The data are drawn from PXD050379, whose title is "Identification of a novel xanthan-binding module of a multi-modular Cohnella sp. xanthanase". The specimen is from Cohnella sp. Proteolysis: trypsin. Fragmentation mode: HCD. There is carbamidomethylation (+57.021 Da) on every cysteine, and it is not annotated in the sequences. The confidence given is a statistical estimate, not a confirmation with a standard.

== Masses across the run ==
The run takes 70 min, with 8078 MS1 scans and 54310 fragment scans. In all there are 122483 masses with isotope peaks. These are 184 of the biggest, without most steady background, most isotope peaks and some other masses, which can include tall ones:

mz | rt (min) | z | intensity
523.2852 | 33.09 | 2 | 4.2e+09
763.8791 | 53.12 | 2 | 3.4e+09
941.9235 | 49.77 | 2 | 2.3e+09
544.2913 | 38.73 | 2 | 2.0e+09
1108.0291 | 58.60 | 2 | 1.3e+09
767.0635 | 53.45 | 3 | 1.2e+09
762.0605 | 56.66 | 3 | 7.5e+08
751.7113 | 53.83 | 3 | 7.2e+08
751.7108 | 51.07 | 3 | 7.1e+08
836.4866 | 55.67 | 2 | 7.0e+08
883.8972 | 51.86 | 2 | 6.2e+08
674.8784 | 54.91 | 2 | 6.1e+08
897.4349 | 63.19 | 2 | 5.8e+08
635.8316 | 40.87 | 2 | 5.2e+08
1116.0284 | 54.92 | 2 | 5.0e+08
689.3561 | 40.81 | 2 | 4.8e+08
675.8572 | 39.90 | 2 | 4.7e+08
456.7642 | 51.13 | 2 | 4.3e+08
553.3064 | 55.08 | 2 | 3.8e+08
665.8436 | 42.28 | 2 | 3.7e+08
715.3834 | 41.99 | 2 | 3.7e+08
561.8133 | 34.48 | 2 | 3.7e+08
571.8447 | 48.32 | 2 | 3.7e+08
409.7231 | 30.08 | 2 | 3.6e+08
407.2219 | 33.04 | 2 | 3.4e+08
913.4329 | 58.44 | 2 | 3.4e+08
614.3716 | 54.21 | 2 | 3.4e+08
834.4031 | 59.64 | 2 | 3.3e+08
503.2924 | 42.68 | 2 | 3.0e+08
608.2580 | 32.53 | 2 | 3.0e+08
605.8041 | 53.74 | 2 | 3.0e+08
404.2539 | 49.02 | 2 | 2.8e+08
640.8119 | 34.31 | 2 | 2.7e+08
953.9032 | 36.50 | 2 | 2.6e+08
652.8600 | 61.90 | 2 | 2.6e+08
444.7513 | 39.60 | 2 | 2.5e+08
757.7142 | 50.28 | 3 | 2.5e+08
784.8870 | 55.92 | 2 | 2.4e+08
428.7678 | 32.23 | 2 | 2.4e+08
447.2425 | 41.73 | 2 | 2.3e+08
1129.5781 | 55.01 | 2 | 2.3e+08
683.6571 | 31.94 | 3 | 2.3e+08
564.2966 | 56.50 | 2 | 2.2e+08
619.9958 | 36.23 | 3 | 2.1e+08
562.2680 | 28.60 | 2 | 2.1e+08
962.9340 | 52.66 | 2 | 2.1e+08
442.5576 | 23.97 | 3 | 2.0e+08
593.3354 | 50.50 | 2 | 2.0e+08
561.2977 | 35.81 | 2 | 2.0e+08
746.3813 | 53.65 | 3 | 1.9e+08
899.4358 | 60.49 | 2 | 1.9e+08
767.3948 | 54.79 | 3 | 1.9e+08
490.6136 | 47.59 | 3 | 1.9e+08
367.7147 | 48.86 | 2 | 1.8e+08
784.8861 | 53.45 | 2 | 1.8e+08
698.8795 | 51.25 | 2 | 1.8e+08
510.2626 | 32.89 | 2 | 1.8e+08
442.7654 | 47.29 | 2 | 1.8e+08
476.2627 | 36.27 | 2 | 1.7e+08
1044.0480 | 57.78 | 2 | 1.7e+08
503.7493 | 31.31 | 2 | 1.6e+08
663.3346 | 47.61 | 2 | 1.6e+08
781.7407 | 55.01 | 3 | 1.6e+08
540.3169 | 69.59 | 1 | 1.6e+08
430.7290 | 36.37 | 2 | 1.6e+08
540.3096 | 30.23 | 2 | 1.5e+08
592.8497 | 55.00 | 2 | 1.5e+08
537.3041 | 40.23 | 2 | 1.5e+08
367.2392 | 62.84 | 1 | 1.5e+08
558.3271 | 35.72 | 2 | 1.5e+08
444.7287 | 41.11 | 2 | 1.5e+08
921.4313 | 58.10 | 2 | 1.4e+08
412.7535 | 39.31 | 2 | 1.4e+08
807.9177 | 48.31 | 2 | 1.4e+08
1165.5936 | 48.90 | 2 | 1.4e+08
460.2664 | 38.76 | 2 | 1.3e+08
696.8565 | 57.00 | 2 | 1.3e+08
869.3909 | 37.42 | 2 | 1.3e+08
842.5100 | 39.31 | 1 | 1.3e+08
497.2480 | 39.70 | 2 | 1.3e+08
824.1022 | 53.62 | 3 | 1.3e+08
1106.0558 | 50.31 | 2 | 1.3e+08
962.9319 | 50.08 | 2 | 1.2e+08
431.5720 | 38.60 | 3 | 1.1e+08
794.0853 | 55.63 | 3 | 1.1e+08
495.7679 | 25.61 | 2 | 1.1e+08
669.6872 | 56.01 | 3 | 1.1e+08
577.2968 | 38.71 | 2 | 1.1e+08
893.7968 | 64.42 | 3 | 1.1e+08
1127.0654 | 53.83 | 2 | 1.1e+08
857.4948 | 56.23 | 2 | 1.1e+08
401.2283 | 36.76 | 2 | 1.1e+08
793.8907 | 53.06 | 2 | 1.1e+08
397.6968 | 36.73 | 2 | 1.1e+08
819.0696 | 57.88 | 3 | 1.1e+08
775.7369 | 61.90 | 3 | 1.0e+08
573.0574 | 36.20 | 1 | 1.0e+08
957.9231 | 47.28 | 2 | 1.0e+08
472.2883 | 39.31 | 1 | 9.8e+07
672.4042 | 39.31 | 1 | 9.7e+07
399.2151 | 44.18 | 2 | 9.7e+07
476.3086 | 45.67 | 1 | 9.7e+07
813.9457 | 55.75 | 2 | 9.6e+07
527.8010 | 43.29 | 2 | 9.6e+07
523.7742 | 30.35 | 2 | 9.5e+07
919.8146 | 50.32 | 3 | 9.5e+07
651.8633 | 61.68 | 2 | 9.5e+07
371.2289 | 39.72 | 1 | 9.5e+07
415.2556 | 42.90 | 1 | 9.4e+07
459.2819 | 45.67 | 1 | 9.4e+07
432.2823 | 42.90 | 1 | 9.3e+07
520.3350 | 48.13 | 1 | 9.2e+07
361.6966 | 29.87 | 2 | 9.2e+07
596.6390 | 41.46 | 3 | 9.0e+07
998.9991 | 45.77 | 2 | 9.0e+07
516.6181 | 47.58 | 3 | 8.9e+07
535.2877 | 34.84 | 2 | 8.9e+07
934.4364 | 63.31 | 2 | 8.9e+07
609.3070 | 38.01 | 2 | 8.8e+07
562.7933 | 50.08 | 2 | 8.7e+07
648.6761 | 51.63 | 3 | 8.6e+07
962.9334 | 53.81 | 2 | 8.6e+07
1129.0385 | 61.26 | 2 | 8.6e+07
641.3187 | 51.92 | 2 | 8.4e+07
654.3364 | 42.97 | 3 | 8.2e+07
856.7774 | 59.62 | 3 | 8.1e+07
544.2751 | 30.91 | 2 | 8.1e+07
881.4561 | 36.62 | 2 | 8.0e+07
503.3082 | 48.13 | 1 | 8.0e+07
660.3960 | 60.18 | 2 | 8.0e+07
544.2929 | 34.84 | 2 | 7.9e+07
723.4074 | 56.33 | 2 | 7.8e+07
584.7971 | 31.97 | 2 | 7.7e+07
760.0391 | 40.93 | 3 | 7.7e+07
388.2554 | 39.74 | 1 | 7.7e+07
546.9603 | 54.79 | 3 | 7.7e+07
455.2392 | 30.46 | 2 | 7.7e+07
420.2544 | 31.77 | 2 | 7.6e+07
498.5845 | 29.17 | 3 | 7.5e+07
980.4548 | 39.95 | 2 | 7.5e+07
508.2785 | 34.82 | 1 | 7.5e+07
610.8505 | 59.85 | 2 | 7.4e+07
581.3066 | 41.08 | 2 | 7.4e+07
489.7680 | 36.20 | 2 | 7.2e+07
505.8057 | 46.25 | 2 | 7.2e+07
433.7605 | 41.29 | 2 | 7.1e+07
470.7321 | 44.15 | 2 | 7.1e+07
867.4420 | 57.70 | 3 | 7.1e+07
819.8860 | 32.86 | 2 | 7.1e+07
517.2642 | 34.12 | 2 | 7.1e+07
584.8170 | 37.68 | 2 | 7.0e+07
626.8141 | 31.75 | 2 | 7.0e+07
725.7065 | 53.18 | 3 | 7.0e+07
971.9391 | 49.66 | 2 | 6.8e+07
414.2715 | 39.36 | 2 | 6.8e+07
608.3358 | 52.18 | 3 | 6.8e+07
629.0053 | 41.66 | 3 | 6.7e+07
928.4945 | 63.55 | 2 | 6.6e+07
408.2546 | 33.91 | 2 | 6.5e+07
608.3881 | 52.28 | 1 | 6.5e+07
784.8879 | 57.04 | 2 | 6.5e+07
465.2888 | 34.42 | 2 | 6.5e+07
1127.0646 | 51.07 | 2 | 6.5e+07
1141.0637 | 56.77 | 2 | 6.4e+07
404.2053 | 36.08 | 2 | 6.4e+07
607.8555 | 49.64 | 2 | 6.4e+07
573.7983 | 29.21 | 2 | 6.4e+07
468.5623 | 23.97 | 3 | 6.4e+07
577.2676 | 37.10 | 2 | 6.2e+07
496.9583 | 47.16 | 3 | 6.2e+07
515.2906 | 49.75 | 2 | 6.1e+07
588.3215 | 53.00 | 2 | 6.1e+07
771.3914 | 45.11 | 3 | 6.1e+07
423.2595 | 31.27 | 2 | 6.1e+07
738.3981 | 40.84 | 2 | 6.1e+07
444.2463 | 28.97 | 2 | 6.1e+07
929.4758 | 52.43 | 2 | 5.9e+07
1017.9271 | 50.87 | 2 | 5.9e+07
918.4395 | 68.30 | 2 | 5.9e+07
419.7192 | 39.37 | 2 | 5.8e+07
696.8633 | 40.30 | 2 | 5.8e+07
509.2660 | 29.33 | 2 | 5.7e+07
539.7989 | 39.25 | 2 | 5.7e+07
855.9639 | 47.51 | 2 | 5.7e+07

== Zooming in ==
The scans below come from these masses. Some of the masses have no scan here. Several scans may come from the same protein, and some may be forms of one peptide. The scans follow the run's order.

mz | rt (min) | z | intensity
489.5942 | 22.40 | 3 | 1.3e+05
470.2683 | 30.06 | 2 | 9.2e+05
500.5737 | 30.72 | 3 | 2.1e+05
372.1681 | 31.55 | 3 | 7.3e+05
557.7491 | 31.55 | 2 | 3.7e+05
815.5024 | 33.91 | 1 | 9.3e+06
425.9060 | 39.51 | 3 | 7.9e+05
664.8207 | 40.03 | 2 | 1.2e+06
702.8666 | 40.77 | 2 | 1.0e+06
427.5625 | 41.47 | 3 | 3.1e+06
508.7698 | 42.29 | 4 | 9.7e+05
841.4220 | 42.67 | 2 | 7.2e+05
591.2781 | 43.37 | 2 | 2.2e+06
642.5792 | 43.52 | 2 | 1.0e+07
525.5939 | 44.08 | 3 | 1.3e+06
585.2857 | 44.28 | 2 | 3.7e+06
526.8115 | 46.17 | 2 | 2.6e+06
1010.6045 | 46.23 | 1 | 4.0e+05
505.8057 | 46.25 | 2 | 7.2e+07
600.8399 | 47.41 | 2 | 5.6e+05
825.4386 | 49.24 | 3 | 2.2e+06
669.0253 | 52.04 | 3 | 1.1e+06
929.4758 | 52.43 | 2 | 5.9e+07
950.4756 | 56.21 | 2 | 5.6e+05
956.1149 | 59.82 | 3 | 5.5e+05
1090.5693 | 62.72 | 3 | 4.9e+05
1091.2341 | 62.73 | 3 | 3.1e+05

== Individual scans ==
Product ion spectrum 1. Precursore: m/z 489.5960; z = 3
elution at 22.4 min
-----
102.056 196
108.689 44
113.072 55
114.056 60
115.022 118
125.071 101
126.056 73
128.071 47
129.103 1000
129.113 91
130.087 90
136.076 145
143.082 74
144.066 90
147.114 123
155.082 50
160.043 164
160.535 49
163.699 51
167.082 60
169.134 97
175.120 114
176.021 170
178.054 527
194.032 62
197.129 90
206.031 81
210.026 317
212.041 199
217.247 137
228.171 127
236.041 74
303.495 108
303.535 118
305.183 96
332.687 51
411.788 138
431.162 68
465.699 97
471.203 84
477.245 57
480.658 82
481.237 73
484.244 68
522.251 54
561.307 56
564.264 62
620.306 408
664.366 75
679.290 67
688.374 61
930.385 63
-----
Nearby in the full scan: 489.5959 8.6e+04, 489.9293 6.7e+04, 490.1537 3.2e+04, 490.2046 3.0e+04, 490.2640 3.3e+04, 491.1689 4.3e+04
Likeliest peptide: VKPVINHDGSDTGK [0.90]
Protein: Glutamate synthase large subunit (gltB, A0ABT6TBD1, Cohnella hashimotonis)
Fragment ions: 129.103 (y1-18) | 130.087 (y1-17) | 147.114 (y1) | 228.171 (b2) | 305.183 (y3) | 465.699 (y9^2+) | 522.251 (y10^2+) | 564.264 (y6) | 620.306 (y12^2+) | 679.290 (y7) | 930.385 (y9)

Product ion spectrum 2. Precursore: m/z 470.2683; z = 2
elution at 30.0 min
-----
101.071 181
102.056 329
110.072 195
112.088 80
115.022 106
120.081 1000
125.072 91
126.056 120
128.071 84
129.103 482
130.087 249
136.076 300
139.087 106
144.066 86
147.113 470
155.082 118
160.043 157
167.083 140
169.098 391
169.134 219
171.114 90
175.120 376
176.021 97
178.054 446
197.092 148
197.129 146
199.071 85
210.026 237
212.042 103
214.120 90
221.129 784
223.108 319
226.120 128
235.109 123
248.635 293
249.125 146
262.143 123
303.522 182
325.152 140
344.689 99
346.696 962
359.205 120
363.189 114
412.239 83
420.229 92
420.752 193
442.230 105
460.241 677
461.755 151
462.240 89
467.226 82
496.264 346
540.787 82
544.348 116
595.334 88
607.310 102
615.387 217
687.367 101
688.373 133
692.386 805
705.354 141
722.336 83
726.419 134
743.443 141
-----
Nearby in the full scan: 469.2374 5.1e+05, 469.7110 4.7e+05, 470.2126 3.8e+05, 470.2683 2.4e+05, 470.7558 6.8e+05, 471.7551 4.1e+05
Likeliest peptide: (ac)-GPQAANVIK [0.85]; alternatively other [0.15]
Protein: Cold shock domain-containing protein (KB449_35905, A0ABT6TUZ4, Cohnella hashimotonis)
Fragment ions: 101.071 (Q immonium) | 129.103 (y1-18) | 130.087 (y1-17) | 147.113 (y1) | 169.098 (a2) | 197.092 (b2) | 325.152 (b3) | 412.239 (y8-17^2+) | 420.752 (y8^2+) | 461.755 (parent-17^2+) | 467.226 (b5) | 544.348 (y5) | 615.387 (y6) | 726.419 (y7-17) | 743.443 (y7)

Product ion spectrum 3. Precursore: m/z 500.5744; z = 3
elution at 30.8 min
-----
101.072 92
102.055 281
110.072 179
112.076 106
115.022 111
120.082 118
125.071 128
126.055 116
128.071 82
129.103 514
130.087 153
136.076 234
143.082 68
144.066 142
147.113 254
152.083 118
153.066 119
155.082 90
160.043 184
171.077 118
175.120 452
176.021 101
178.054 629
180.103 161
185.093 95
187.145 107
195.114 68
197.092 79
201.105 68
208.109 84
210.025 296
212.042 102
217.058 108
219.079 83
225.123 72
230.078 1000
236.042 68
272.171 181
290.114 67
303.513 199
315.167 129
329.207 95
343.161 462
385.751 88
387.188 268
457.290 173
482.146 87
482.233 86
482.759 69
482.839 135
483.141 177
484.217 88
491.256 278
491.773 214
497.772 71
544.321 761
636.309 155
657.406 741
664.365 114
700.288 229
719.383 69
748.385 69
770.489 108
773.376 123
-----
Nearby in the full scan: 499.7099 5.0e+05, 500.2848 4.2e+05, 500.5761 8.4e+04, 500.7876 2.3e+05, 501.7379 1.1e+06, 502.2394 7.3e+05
Likeliest peptide: no reliable match

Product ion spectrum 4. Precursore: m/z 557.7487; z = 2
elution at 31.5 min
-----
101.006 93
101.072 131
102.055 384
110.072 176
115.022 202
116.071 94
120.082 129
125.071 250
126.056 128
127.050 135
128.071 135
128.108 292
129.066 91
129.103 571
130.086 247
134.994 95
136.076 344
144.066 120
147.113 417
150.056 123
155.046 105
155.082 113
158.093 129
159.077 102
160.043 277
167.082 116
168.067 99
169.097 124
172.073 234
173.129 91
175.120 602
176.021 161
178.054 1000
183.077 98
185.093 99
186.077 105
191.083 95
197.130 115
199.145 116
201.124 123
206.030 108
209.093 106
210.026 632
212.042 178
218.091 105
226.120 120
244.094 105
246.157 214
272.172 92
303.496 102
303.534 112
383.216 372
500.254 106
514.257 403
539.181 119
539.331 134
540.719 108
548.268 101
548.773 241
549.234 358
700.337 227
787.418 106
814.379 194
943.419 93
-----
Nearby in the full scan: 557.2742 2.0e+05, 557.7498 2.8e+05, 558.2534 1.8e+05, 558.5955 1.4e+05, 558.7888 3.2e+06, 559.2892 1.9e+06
Likeliest peptide: GNENWMHAR [0.99]
Protein: Glutamate synthase large subunit (gltB, A0ABT6TBD1, Cohnella hashimotonis)
Fragment ions: 102.055 (E immonium) | 110.072 (H immonium) | 155.046 (b2-17) | 158.093 (y1-17) | 172.073 (b2) | 175.120 (y1) | 246.157 (y2) | 383.216 (y3) | 514.257 (y4) | 549.234 (parent-17^2+) | 700.337 (y5) | 814.379 (y6) | 943.419 (y7)

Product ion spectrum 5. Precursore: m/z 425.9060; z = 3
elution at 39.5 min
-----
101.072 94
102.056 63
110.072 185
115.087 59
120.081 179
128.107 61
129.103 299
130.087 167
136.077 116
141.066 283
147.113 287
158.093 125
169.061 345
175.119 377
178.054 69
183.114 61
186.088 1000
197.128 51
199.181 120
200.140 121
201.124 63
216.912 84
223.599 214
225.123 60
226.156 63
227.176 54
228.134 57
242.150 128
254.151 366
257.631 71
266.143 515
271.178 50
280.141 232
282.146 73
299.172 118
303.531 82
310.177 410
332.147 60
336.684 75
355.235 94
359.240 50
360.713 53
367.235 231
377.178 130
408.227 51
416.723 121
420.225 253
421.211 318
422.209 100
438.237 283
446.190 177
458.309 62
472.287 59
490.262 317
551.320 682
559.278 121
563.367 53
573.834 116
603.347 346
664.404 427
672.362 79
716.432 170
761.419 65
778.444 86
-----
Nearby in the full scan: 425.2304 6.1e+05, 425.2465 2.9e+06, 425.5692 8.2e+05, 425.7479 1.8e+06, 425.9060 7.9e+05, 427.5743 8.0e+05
Likeliest peptide: HGHNILILSDR as its M+1 isotope [0.99]
Protein: Glutamate synthase large subunit (gltB, A0ABT6TBD1, Cohnella hashimotonis)
Fragment ions: 110.072 (H immonium) | 158.093 (y1-17) | 175.119 (y1) | 223.599 (b4^2+) | 280.141 (b5^2+) | 332.147 (b3) | 336.684 (b6^2+) | 377.178 (y3) | 446.190 (b4) | 472.287 (y8^2+) | 490.262 (y4) | 559.278 (b5) | 603.347 (y5) | 672.362 (b6) | 716.432 (y6)

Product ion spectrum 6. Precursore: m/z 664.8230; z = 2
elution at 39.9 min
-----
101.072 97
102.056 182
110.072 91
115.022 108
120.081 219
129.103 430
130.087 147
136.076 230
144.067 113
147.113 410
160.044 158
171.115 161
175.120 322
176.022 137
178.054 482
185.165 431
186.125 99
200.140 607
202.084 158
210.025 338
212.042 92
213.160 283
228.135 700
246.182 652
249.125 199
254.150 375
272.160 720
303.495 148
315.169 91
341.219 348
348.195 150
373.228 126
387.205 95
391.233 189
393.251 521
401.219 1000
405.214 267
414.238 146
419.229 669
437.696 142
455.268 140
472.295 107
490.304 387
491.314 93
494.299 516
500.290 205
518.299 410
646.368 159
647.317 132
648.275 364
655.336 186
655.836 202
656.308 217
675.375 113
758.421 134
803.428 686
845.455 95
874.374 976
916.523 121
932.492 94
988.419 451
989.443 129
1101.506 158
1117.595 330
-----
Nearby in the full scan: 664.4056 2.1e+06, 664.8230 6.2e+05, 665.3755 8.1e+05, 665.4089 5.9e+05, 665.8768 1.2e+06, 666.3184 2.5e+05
Likeliest peptide: NLLNPEPESCR [0.98]
Protein: Glutamate synthase large subunit (gltB, A0ABT6TBD1, Cohnella hashimotonis)
Fragment ions: 102.056 (E immonium) | 175.120 (y1) | 200.140 (a2) | 228.135 (b2) | 341.219 (b3) | 437.696 (y7^2+) | 455.268 (b4) | 648.275 (y5) | 656.308 (parent-17^2+) | 874.374 (y7) | 988.419 (y8) | 1101.506 (y9)

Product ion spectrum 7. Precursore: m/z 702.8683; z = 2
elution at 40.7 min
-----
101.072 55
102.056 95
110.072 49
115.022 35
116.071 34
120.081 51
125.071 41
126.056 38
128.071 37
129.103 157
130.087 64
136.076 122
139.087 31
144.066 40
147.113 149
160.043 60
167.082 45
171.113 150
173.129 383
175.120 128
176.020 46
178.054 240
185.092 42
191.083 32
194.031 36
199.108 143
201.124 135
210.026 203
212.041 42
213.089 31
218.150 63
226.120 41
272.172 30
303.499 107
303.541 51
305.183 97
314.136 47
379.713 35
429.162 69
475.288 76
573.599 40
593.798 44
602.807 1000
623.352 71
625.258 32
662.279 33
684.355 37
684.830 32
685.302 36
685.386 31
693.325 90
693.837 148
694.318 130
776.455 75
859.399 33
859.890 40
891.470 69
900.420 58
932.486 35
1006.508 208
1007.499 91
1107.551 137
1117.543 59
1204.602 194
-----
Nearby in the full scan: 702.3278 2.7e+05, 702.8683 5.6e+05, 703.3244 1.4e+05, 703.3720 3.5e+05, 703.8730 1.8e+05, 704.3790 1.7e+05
Likeliest peptide: TVPTDDSTLGISAK [0.99]
Protein: Glutamate synthase large subunit (gltB, A0ABT6TBD1, Cohnella hashimotonis)
Fragment ions: 129.103 (y1-18) | 130.087 (y1-17) | 147.113 (y1) | 171.113 (int(LG)) | 173.129 (a2) | 199.108 (int(PT)) | 201.124 (b2) | 218.150 (y2) | 305.183 (y3) | 314.136 (int(PTD)) | 429.162 (int(PTDD)) | 475.288 (y5) | 593.798 (y12-18^2+) | 602.807 (y12^2+) | 776.455 (y8) | 891.470 (y9) | 1006.508 (y10) | 1107.551 (y11) | 1204.602 (y12)

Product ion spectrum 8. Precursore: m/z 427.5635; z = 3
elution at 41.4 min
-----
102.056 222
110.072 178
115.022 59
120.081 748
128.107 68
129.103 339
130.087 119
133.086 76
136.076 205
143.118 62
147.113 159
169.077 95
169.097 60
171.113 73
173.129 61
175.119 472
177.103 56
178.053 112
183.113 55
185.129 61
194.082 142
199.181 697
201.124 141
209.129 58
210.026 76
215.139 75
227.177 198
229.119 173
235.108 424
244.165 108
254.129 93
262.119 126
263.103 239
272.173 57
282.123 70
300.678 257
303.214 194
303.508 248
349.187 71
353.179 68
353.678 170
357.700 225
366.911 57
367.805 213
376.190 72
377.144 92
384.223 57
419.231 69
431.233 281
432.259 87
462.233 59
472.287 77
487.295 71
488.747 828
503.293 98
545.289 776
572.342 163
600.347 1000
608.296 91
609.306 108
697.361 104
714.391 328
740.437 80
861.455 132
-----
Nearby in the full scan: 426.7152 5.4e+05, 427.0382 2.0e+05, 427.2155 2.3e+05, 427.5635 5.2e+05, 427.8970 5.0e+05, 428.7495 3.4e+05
Likeliest peptide: unknown

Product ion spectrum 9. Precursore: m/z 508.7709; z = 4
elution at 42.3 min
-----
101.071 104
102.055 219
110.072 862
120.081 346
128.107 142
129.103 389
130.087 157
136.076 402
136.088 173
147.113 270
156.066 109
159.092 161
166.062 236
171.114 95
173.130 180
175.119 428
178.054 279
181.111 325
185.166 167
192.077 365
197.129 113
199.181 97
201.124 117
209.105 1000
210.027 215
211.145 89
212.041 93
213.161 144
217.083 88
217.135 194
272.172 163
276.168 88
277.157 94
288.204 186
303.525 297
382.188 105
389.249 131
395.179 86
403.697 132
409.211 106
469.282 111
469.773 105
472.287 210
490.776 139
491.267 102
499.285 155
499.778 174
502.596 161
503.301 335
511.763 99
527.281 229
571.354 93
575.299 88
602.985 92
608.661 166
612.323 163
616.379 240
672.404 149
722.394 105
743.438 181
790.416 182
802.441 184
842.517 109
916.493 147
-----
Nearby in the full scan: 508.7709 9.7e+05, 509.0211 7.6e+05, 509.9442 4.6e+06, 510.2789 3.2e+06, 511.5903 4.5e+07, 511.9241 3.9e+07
Likeliest peptide: AHPFHYLIHNGEINTLR [0.99]
Protein: Glutamate synthase large subunit (gltB, A0ABT6TBD1, Cohnella hashimotonis)
Fragment ions: 102.055 (E immonium) | 110.072 (H immonium) | 120.081 (F immonium) | 136.076 (Y immonium) | 175.119 (y1) | 181.111 (a2) | 209.105 (b2) | 277.157 (int(YL)) | 288.204 (y2) | 382.188 (int(HPF)) | 389.249 (y3) | 503.301 (y4) | 527.281 (y9^2+) | 575.299 (y10-17^2+) | 608.661 (y15^3+) | 616.379 (y5) | 790.416 (y13^2+) | 802.441 (y7) | 916.493 (y8)

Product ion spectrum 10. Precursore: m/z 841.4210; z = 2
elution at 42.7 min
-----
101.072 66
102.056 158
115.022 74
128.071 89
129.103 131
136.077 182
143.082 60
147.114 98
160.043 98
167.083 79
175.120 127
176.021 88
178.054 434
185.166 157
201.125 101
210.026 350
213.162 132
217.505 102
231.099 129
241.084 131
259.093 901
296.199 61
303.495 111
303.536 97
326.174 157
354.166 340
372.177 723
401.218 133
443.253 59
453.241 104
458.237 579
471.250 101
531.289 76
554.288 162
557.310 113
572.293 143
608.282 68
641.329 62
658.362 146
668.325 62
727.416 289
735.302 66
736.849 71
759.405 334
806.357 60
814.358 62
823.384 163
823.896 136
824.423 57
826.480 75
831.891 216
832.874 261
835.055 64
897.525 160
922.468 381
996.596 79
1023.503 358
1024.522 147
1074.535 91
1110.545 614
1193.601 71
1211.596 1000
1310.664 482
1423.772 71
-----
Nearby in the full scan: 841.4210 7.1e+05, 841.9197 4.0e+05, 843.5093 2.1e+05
Likeliest peptide: EEIVTSTYTTVGPER [0.99]
Protein: Glutamate synthase large subunit (gltB, A0ABT6TBD1, Cohnella hashimotonis)
Fragment ions: 102.056 (a1) | 136.077 (Y immonium) | 175.120 (y1) | 185.166 (int(IV-28)) | 201.125 (int(VT)) | 213.162 (int(IV)) | 231.099 (a2) | 241.084 (b2-18) | 259.093 (b2) | 354.166 (b3-18) | 372.177 (b3) | 401.218 (y3) | 443.253 (a4) | 453.241 (b4-18) | 458.237 (y4) | 471.250 (b4) | 554.288 (b5-18) | 557.310 (y5) | 572.293 (b5) | 641.329 (y6-17) | 658.362 (y6) | 759.405 (y7) | 922.468 (y8) | 1023.503 (y9) | 1110.545 (y10) | 1193.601 (y11-18) | 1211.596 (y11) | 1310.664 (y12)

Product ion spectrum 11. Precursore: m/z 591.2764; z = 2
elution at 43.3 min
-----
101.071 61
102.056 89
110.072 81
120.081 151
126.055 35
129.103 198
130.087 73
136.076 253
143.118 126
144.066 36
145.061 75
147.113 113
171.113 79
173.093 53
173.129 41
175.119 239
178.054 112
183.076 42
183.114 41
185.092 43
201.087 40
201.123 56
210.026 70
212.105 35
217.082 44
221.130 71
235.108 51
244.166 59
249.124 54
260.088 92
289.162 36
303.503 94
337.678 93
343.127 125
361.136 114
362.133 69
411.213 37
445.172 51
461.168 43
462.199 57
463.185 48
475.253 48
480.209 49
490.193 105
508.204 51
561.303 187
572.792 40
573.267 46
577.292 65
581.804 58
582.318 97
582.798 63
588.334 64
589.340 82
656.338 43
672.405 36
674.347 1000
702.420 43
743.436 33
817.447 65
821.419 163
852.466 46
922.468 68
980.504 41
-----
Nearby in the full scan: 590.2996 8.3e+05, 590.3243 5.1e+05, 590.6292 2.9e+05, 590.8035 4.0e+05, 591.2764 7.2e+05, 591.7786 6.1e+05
Likeliest peptide: SGDTFPSLSDR [0.99]
Protein: N-acetylmuramoyl-L-alanine amidase (KB449_11295, A0ABT6TI73, Cohnella hashimotonis)
Fragment ions: 120.081 (F immonium) | 145.061 (b2) | 173.129 (int(SL-28)) | 175.119 (y1) | 183.114 (int(SL-18)) | 185.092 (int(PS)) | 201.123 (int(SL)) | 217.082 (int(DT)) | 221.130 (int(TF-28)) | 249.124 (int(TF)) | 260.088 (b3) | 337.678 (y6^2+) | 343.127 (b4-18) | 361.136 (b4) | 411.213 (y7^2+) | 480.209 (a5) | 490.193 (b5-18) | 508.204 (b5) | 577.292 (y5) | 656.338 (y6-18) | 674.347 (y6) | 821.419 (y7) | 922.468 (y8)

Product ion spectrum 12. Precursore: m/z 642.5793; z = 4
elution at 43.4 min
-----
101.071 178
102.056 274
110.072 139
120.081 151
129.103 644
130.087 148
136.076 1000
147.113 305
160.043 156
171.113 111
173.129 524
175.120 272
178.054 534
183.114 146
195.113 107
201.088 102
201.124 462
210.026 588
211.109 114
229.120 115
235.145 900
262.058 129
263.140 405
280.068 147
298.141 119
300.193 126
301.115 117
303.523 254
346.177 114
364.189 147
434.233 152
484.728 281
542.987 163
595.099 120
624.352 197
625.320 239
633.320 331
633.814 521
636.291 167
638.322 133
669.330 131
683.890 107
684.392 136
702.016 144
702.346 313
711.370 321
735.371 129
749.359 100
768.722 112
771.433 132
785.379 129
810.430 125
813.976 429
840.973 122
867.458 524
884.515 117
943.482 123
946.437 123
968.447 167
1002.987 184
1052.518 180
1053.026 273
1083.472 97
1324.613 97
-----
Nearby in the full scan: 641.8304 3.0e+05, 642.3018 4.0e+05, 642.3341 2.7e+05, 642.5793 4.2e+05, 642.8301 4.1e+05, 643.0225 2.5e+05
Likeliest peptide: VYTVVLDAGHGGSDSGAIGVSGKYEK as its M+1 isotope [0.90]
Protein: N-acetylmuramoyl-L-alanine amidase (KB449_11295, A0ABT6TI73, Cohnella hashimotonis)
Fragment ions: 102.056 (E immonium) | 110.072 (H immonium) | 129.103 (y1-18) | 130.087 (y1-17) | 136.076 (Y immonium) | 147.113 (y1) | 211.109 (y3-18^2+) | 235.145 (a2) | 263.140 (b2) | 300.193 (int(TVV)) | 346.177 (b3-18) | 364.189 (b3) | 434.233 (y8^2+) | 702.016 (y22^3+) | 702.346 (y22^3+ isotope) | 711.370 (y6) | 749.359 (b16-18^2+) | 768.722 (y24^3+) | 810.430 (y7) | 867.458 (y8) | 946.437 (y20^2+) | 1002.987 (y21^2+) | 1052.518 (y22^2+) | 1053.026 (y22^2+ isotope)

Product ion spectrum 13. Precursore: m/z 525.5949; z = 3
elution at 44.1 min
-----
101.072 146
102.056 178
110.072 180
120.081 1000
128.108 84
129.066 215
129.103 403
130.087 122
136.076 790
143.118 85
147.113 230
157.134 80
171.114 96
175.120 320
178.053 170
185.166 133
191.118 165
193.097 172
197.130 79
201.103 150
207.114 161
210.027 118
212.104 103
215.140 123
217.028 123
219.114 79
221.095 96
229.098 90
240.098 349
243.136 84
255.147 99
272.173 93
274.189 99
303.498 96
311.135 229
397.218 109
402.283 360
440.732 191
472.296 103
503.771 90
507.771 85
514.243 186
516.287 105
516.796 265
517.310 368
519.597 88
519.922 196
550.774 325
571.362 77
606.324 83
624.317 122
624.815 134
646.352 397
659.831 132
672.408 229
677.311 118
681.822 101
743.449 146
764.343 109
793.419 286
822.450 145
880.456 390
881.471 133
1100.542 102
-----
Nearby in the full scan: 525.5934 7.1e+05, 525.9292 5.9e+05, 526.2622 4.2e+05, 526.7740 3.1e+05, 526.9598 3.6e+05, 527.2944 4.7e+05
Likeliest peptide: QQAFGYSFEDVRK [0.99]
Protein: Glutamate synthase large subunit (gltB, A0ABT6TBD1, Cohnella hashimotonis)
Fragment ions: 101.072 (a1) | 102.056 (E immonium) | 120.081 (F immonium) | 129.103 (y1-18) | 130.087 (y1-17) | 136.076 (Y immonium) | 147.113 (y1) | 191.118 (int(AF-28)) | 193.097 (int(GY-28)) | 219.114 (int(AF)) | 221.095 (int(GY)) | 240.098 (b2-17) | 311.135 (b3-17) | 397.218 (y6^2+) | 402.283 (y3) | 440.732 (y7^2+) | 514.243 (b5-18) | 517.310 (y4) | 519.597 (parent-18^3+) | 519.922 (parent-17^3+) | 550.774 (y9^2+) | 624.317 (y10^2+) | 624.815 (y10^2+ isotope) | 646.352 (y5) | 659.831 (y11^2+) | 677.311 (b6-18) | 764.343 (b7-18) | 793.419 (y6) | 880.456 (y7) | 1100.542 (y9)

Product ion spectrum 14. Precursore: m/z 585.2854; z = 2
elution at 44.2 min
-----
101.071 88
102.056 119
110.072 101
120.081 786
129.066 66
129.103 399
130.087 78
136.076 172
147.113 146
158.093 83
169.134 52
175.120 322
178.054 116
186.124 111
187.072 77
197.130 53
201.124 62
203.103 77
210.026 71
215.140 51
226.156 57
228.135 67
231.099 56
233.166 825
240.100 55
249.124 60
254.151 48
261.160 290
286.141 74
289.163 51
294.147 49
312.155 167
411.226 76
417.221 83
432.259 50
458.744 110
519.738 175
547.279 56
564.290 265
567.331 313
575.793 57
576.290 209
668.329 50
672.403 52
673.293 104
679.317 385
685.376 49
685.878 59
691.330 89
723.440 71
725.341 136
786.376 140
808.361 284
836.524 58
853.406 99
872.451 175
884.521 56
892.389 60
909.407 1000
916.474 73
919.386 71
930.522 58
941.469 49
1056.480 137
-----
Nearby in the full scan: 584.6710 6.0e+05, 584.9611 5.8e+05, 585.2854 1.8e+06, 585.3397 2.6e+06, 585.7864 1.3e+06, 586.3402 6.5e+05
Likeliest peptide: LFTEDFQNR [0.99]
Protein: N-acetylmuramoyl-L-alanine amidase (KB449_11295, A0ABT6TI73, Cohnella hashimotonis)
Fragment ions: 101.071 (Q immonium) | 102.056 (E immonium) | 120.081 (F immonium) | 158.093 (y1-17) | 175.120 (y1) | 203.103 (int(TE-28)) | 231.099 (int(TE)) | 233.166 (a2) | 249.124 (int(FT)) | 261.160 (b2) | 289.163 (y2) | 417.221 (y3) | 519.738 (y8-18^2+) | 564.290 (y4) | 679.317 (y5) | 808.361 (y6) | 892.389 (y7-17) | 909.407 (y7) | 1056.480 (y8)

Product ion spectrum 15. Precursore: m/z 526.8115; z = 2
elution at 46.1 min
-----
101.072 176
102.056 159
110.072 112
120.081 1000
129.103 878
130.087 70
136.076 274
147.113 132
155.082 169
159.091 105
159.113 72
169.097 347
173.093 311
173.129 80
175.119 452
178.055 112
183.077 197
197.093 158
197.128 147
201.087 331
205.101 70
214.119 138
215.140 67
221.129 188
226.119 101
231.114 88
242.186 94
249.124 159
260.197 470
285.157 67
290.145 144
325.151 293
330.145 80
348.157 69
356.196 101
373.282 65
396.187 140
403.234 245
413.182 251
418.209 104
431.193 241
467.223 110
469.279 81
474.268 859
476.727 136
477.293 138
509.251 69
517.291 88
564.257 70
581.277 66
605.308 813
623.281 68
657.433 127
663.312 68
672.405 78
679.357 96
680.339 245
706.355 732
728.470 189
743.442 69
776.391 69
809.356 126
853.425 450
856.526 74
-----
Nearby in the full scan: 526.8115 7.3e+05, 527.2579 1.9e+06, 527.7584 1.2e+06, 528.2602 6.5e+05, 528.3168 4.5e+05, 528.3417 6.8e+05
Compared with scan 2, this peptide measures about 113.09 Da heavier. Recurring here: scan 2's b2, b3 and b5. Moved by the same mass, divided by the ion's charge: that scan's y1 to 260.197 (y2 here), y5 to 657.433 (y6 here), y6 to 728.470 (y7 here), y7 to 856.526 (y8 here), y8^2+ to 477.293 (y9^2+ here).
Likeliest peptide: (ac)-GPQAANVIKI [0.85]; alternatively other [0.15]
Protein: Cold shock domain-containing protein (KB449_35905, A0ABT6TUZ4, Cohnella hashimotonis)
Fragment ions: 101.072 (Q immonium) | 169.097 (a2) | 197.093 (b2) | 242.186 (y2-18) | 260.197 (y2) | 325.151 (b3) | 373.282 (y3) | 396.187 (b4) | 467.223 (b5) | 477.293 (y9^2+) | 657.433 (y6) | 663.312 (b7-17) | 680.339 (b7) | 728.470 (y7) | 776.391 (b8-17) | 856.526 (y8)

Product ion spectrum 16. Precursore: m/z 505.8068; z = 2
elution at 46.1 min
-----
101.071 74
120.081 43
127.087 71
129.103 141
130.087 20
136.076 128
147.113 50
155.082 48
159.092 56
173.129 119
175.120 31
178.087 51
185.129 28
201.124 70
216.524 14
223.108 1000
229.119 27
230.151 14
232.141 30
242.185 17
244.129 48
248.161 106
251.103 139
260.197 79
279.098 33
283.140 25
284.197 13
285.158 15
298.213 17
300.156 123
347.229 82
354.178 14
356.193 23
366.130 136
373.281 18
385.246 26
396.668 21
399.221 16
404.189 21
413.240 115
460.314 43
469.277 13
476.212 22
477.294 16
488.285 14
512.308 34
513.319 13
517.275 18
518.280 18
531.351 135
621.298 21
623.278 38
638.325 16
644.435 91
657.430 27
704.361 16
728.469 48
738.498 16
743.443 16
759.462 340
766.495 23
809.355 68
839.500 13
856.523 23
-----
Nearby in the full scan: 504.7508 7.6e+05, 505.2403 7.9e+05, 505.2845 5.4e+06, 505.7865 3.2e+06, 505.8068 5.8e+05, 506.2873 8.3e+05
Against scan 15, the neutral mass is about 42.01 Da lighter. The peaks in common include that scan's y2, y3, y6, y7, y8 and y9^2+. Shifted by that mass: scan 15's b2 to 155.082, b3 to 283.140, b4 to 354.178, b7 to 638.325.
Likeliest peptide: GPQAANVIKI [0.90]
Protein: Cold shock domain-containing protein (KB449_35905, A0ABT6TUZ4, Cohnella hashimotonis)
Fragment ions: 101.071 (Q immonium) | 127.087 (a2) | 155.082 (b2) | 242.185 (y2-18) | 260.197 (y2) | 283.140 (b3) | 354.178 (b4) | 373.281 (y3) | 477.294 (y9^2+) | 621.298 (b7-17) | 638.325 (b7) | 657.430 (y6) | 728.469 (y7) | 839.500 (y8-17) | 856.523 (y8)
Further peaks fit a co-eluting peptide: SYDIALVTK [z=2] - 147.113 (y1) | 248.161 (y2) | 251.103 (b2) | 347.229 (y3) | 366.130 (b3) | 460.314 (y4) | 531.351 (y5) | 644.435 (y6) | 759.462 (y7)

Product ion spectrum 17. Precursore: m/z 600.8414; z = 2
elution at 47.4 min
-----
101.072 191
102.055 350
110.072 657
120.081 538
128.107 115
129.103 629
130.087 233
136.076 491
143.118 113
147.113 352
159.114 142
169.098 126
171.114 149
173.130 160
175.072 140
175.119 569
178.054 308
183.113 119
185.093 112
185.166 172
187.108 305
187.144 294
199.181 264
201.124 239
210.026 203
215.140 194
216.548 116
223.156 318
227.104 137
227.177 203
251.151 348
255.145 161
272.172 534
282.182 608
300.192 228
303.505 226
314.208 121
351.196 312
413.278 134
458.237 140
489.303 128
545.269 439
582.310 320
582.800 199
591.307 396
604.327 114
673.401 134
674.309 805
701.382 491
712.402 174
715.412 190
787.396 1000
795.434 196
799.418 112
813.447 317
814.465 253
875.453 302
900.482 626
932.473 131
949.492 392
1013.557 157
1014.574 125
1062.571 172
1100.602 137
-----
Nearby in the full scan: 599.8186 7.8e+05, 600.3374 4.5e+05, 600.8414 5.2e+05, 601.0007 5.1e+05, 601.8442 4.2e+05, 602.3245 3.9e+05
Likeliest peptide: VSILLESGEPR as its M+1 isotope [0.99]
Protein: Glutamate synthase large subunit (gltB, A0ABT6TBD1, Cohnella hashimotonis)
Fragment ions: 102.055 (E immonium) | 159.114 (a2) | 169.098 (b2-18) | 175.119 (y1) | 187.108 (b2) | 255.145 (y2-17) | 272.172 (y2) | 282.182 (b3-18) | 300.192 (b3) | 314.208 (int(SIL)) | 413.278 (b4) | 458.237 (y4) | 545.269 (y5) | 674.309 (y6) | 787.396 (y7) | 900.482 (y8) | 1013.557 (y9) | 1100.602 (y10)

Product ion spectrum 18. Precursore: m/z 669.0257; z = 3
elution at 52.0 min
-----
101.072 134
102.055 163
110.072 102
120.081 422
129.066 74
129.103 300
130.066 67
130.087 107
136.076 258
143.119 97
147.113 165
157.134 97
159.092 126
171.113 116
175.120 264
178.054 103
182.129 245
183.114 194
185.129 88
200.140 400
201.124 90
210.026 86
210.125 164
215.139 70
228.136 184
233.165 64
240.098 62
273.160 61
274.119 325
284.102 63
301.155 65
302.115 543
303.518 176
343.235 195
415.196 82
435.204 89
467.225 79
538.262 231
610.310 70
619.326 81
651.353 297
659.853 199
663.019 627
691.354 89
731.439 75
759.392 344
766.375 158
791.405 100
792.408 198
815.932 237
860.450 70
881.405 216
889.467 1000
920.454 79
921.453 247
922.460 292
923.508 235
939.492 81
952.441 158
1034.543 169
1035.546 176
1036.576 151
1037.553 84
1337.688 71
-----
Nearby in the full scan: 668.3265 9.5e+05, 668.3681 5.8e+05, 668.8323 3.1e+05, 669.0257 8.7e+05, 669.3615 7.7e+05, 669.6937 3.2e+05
Likeliest peptide: QVFIGRPAALADDLAYER [0.99]
Protein: Glutamate synthase large subunit (gltB, A0ABT6TBD1, Cohnella hashimotonis)
Fragment ions: 101.072 (a1) | 102.055 (E immonium) | 120.081 (F immonium) | 136.076 (Y immonium) | 143.119 (int(IG-28)) | 157.134 (int(AL-28)) | 171.113 (int(IG)) | 175.120 (y1) | 185.129 (int(AL)) | 200.140 (a2) | 210.125 (b2-18) | 228.136 (b2) | 467.225 (y3) | 538.262 (y4) | 651.353 (y5) | 663.019 (parent-18^3+) | 759.392 (y14^2+) | 766.375 (y6) | 815.932 (y15^2+) | 881.405 (y7) | 889.467 (y16^2+) | 923.508 (b9-17) | 952.441 (y8) | 1337.688 (b13-17)

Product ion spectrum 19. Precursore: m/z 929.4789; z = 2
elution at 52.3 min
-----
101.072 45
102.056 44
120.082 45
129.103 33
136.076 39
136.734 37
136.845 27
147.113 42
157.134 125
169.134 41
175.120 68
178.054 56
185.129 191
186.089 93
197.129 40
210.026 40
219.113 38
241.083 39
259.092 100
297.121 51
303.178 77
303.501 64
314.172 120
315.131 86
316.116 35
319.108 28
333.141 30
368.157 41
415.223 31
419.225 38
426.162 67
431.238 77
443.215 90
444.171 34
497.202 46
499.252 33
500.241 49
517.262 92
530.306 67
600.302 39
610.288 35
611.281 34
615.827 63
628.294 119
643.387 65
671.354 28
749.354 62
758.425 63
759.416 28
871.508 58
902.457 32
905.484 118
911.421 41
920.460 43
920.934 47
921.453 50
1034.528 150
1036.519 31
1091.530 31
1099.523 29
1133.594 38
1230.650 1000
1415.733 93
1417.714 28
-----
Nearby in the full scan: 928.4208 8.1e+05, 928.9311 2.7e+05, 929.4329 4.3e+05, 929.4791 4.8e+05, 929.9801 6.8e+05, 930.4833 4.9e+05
Likeliest peptide: ALEEGQPVEFDIVQGAR [0.99]
Protein: Cold shock domain-containing protein (KB449_35905, A0ABT6TUZ4, Cohnella hashimotonis)
Fragment ions: 101.072 (Q immonium) | 102.056 (E immonium) | 120.082 (F immonium) | 157.134 (a2) | 169.134 (int(PV-28)) | 175.120 (y1) | 185.129 (b2) | 186.089 (int(GQ)) | 197.129 (int(PV)) | 241.083 (int(EE-18)) | 259.092 (int(EE)) | 297.121 (int(EGQ-18)) | 303.178 (y3) | 314.172 (b3) | 315.131 (int(EGQ)) | 316.116 (int(EEG)) | 415.223 (a4) | 431.238 (y4) | 443.215 (b4) | 444.171 (int(EEGQ)) | 500.241 (b5) | 530.306 (y5) | 600.302 (a6) | 610.288 (b6-18) | 615.827 (y11^2+) | 628.294 (b6) | 643.387 (y6) | 758.425 (y7) | 905.484 (y8) | 920.460 (parent-18^2+) | 1034.528 (y9) | 1133.594 (y10) | 1230.650 (y11) | 1415.733 (y13)

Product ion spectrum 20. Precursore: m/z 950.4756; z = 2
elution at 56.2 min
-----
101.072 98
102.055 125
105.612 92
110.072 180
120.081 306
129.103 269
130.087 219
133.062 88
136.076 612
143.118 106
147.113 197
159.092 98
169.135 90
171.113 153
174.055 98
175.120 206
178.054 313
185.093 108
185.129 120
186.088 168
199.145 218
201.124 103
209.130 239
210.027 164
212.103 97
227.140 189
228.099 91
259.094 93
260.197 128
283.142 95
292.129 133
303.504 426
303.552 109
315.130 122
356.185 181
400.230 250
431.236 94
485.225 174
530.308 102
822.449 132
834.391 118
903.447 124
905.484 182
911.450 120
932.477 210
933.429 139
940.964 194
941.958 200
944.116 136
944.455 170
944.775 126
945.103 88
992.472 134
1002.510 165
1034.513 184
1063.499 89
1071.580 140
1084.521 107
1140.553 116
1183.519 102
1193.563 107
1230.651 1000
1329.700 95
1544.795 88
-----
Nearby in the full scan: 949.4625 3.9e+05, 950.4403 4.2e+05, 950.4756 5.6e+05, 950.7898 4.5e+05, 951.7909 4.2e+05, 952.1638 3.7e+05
Compared with scan 19, this peptide measures about 41.99 Da heavier. Shared peaks include that scan's y1, y4, y5, y8, y9 and y11.
Likeliest peptide: (ac)-ALEEGQPVEFDIVQGAR [0.85]; alternatively other [0.15]
Protein: Cold shock domain-containing protein (KB449_35905, A0ABT6TUZ4, Cohnella hashimotonis)
Fragment ions: 101.072 (Q immonium) | 102.055 (E immonium) | 120.081 (F immonium) | 175.120 (y1) | 199.145 (a2) | 209.130 (b2-18) | 227.140 (b2) | 283.142 (int(GQP)) | 315.130 (int(EGQ)) | 356.185 (b3) | 431.236 (y4) | 485.225 (b4) | 530.308 (y5) | 905.484 (y8) | 941.958 (parent-17^2+) | 1034.513 (y9) | 1230.651 (y11) | 1544.795 (y14)

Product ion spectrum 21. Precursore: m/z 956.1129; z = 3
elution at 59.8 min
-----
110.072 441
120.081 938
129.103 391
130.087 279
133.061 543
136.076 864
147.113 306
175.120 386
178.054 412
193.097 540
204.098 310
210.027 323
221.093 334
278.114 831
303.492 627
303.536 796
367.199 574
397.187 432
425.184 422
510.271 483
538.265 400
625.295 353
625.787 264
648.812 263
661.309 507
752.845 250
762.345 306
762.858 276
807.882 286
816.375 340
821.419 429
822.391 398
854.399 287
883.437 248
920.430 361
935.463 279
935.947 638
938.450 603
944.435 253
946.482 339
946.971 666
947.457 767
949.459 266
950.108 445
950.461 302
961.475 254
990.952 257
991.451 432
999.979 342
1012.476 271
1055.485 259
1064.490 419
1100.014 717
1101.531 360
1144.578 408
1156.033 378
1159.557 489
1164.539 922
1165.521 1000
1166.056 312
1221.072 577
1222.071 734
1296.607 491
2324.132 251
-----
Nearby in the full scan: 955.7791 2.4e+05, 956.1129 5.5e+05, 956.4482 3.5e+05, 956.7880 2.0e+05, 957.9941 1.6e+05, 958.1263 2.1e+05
Likeliest peptide: GYGFIEAEQGGDVFVHFSAIQMDGYK as its M+1 isotope [0.99]
Protein: Cold shock domain-containing protein (KB449_35905, A0ABT6TUZ4, Cohnella hashimotonis)
Fragment ions: 110.072 (H immonium) | 120.081 (F immonium) | 129.103 (y1-18) | 130.087 (y1-17) | 136.076 (Y immonium) | 147.113 (y1) | 193.097 (a2) | 221.093 (b2) | 278.114 (b3) | 367.199 (y3) | 397.187 (a4) | 425.184 (b4) | 510.271 (a5) | 538.265 (b5) | 648.812 (y11^2+) | 762.858 (y13-18^2+) | 821.419 (y14^2+) | 854.399 (y7) | 935.947 (y17^2+) | 950.108 (parent-17^3+) | 990.952 (y18-18^2+) | 991.451 (y18-17^2+) | 999.979 (y18^2+) | 1012.476 (y9) | 1055.485 (y19-18^2+) | 1064.490 (y19^2+) | 1100.014 (y20^2+) | 1156.033 (y21-17^2+) | 1159.557 (y10) | 1164.539 (y21^2+) | 1221.072 (y22^2+) | 1296.607 (y11)

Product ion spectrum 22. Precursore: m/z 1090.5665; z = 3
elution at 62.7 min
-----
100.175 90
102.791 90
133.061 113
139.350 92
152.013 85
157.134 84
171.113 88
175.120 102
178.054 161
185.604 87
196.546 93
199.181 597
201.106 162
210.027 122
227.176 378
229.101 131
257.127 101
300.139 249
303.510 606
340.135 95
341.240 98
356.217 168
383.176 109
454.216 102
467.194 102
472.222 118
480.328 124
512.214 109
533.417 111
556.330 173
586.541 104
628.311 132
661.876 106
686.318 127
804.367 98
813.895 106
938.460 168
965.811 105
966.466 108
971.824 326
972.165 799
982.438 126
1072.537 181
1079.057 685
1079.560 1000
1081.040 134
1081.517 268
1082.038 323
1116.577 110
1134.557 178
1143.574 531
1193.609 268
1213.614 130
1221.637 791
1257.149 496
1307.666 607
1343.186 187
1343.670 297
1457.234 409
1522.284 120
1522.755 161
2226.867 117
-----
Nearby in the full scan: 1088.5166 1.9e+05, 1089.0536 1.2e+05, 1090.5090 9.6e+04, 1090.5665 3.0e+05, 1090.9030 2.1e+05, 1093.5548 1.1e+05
Likeliest peptide: IIEPMATAGVEPLASMGYDAPLAVLSDRPQR as its M+1 isotope [0.90]
Protein: Glutamate synthase large subunit (gltB, A0ABT6TBD1, Cohnella hashimotonis)
Fragment ions: 175.120 (y1) | 199.181 (a2) | 227.176 (b2) | 300.139 (int(PMA)) | 356.217 (b3) | 472.222 (int(PMATA)) | 556.330 (y4) | 661.876 (y12^2+) | 938.460 (y17^2+) | 971.824 (y28^3+) | 972.165 (y28^3+ isotope) | 1079.057 (y20^2+) | 1079.560 (y20^2+ isotope) | 1134.557 (y21-18^2+) | 1143.574 (y21^2+) | 1221.637 (y23^2+) | 1257.149 (y24^2+) | 1307.666 (y25^2+) | 1343.186 (y26^2+) | 1457.234 (y28^2+)

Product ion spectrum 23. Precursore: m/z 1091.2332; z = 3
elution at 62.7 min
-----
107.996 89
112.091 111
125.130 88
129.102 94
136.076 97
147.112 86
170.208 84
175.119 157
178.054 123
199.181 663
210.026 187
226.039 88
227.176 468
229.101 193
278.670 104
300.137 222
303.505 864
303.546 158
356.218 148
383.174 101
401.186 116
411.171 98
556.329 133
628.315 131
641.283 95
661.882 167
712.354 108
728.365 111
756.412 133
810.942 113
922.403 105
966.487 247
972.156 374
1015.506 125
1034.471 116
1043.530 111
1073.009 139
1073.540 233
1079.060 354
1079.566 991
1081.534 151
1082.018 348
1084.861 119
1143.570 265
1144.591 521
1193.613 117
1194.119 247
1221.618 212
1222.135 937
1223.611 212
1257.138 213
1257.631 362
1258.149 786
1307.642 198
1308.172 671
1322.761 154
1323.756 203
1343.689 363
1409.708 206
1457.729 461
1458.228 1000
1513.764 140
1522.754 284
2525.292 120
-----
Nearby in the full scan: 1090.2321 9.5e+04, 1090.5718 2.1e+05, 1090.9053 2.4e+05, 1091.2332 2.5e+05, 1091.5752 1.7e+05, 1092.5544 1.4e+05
Likeliest peptide: IIEPMATAGVEPLASMGYDAPLAVLSDRPQR as its M+3 isotope [0.80]; alternatively IIEPMATAGVEPLASMGYDAPLAVLSDRPQ(deam)R as its M+2 isotope [0.10]
The 1 Da shift has two readings: isotope or deamidation.
Protein: Glutamate synthase large subunit (gltB, A0ABT6TBD1, Cohnella hashimotonis)
Fragment ions, taking the likeliest candidate: 136.076 (Y immonium) | 175.119 (y1) | 199.181 (a2) | 227.176 (b2) | 278.670 (y4^2+) | 356.218 (b3) | 556.329 (y4) | 661.882 (y12^2+) | 1079.060 (y20^2+) | 1079.566 (y20^2+ isotope) | 1143.570 (y21^2+) | 1221.618 (y23^2+) | 1257.138 (y24^2+) | 1257.631 (y24^2+ isotope) | 1322.761 (y12) | 1323.756 (y12 isotope)

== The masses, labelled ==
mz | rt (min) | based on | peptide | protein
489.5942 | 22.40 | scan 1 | VKPVINHDGSDTGK | gltB
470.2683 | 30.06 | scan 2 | (ac)-GPQAANVIK | Cold shock domain-containing protein (A0ABT6TUZ4)
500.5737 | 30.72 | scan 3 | unknown | -
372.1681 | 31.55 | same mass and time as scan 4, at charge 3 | GNENWMHAR | gltB
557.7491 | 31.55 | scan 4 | GNENWMHAR | gltB
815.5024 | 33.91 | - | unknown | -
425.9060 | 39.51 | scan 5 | HGHNILILSDR as its M+1 isotope | gltB
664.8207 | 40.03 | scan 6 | NLLNPEPESCR | gltB
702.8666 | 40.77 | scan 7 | TVPTDDSTLGISAK | gltB
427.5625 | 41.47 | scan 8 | unknown | -
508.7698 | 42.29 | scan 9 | AHPFHYLIHNGEINTLR | gltB
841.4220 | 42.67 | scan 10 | EEIVTSTYTTVGPER | gltB
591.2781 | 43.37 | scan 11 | SGDTFPSLSDR | N-acetylmuramoyl-L-alanine amidase (A0ABT6TI73)
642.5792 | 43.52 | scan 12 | VYTVVLDAGHGGSDSGAIGVSGKYEK as its M+1 isotope | N-acetylmuramoyl-L-alanine amidase (A0ABT6TI73)
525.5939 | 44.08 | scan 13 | QQAFGYSFEDVRK | gltB
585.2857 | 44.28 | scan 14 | LFTEDFQNR | N-acetylmuramoyl-L-alanine amidase (A0ABT6TI73)
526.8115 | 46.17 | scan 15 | (ac)-GPQAANVIKI | Cold shock domain-containing protein (A0ABT6TUZ4)
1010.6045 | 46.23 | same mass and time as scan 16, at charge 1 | GPQAANVIKI | Cold shock domain-containing protein (A0ABT6TUZ4)
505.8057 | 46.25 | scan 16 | GPQAANVIKI | Cold shock domain-containing protein (A0ABT6TUZ4)
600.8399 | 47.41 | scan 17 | VSILLESGEPR as its M+1 isotope | gltB
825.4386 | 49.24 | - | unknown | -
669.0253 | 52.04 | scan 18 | QVFIGRPAALADDLAYER | gltB
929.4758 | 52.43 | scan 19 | ALEEGQPVEFDIVQGAR | Cold shock domain-containing protein (A0ABT6TUZ4)
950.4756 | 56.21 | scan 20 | (ac)-ALEEGQPVEFDIVQGAR | Cold shock domain-containing protein (A0ABT6TUZ4)
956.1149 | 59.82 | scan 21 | GYGFIEAEQGGDVFVHFSAIQMDGYK as its M+1 isotope | Cold shock domain-containing protein (A0ABT6TUZ4)
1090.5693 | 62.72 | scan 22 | IIEPMATAGVEPLASMGYDAPLAVLSDRPQR as its M+1 isotope | gltB
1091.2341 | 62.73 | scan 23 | IIEPMATAGVEPLASMGYDAPLAVLSDRPQR as its M+3 isotope (uncertain) | gltB

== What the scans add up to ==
- Scans 1, 4, 5, 6, 7, 9, 10, 13, 17, 18, 22 and 23: 11 peptides of Glutamate synthase large subunit (gltB, A0ABT6TBD1, Cohnella hashimotonis). These scans cover residues 129-142, 150-167, 246-271, 287-300, 472-515, 537-562, 622-632 and 663-673 of its 1531 residues.
- Scans 2, 15, 16, 19, 20 and 21: 4 peptides of Cold shock domain-containing protein (KB449_35905, A0ABT6TUZ4, Cohnella hashimotonis). These scans cover residues 13-65 of its 65 residues.
- Scans 11, 12 and 14: 3 peptides of N-acetylmuramoyl-L-alanine amidase (KB449_11295, A0ABT6TI73, Cohnella hashimotonis). These scans cover residues 335-360, 387-397 and 488-496 of its 512 residues.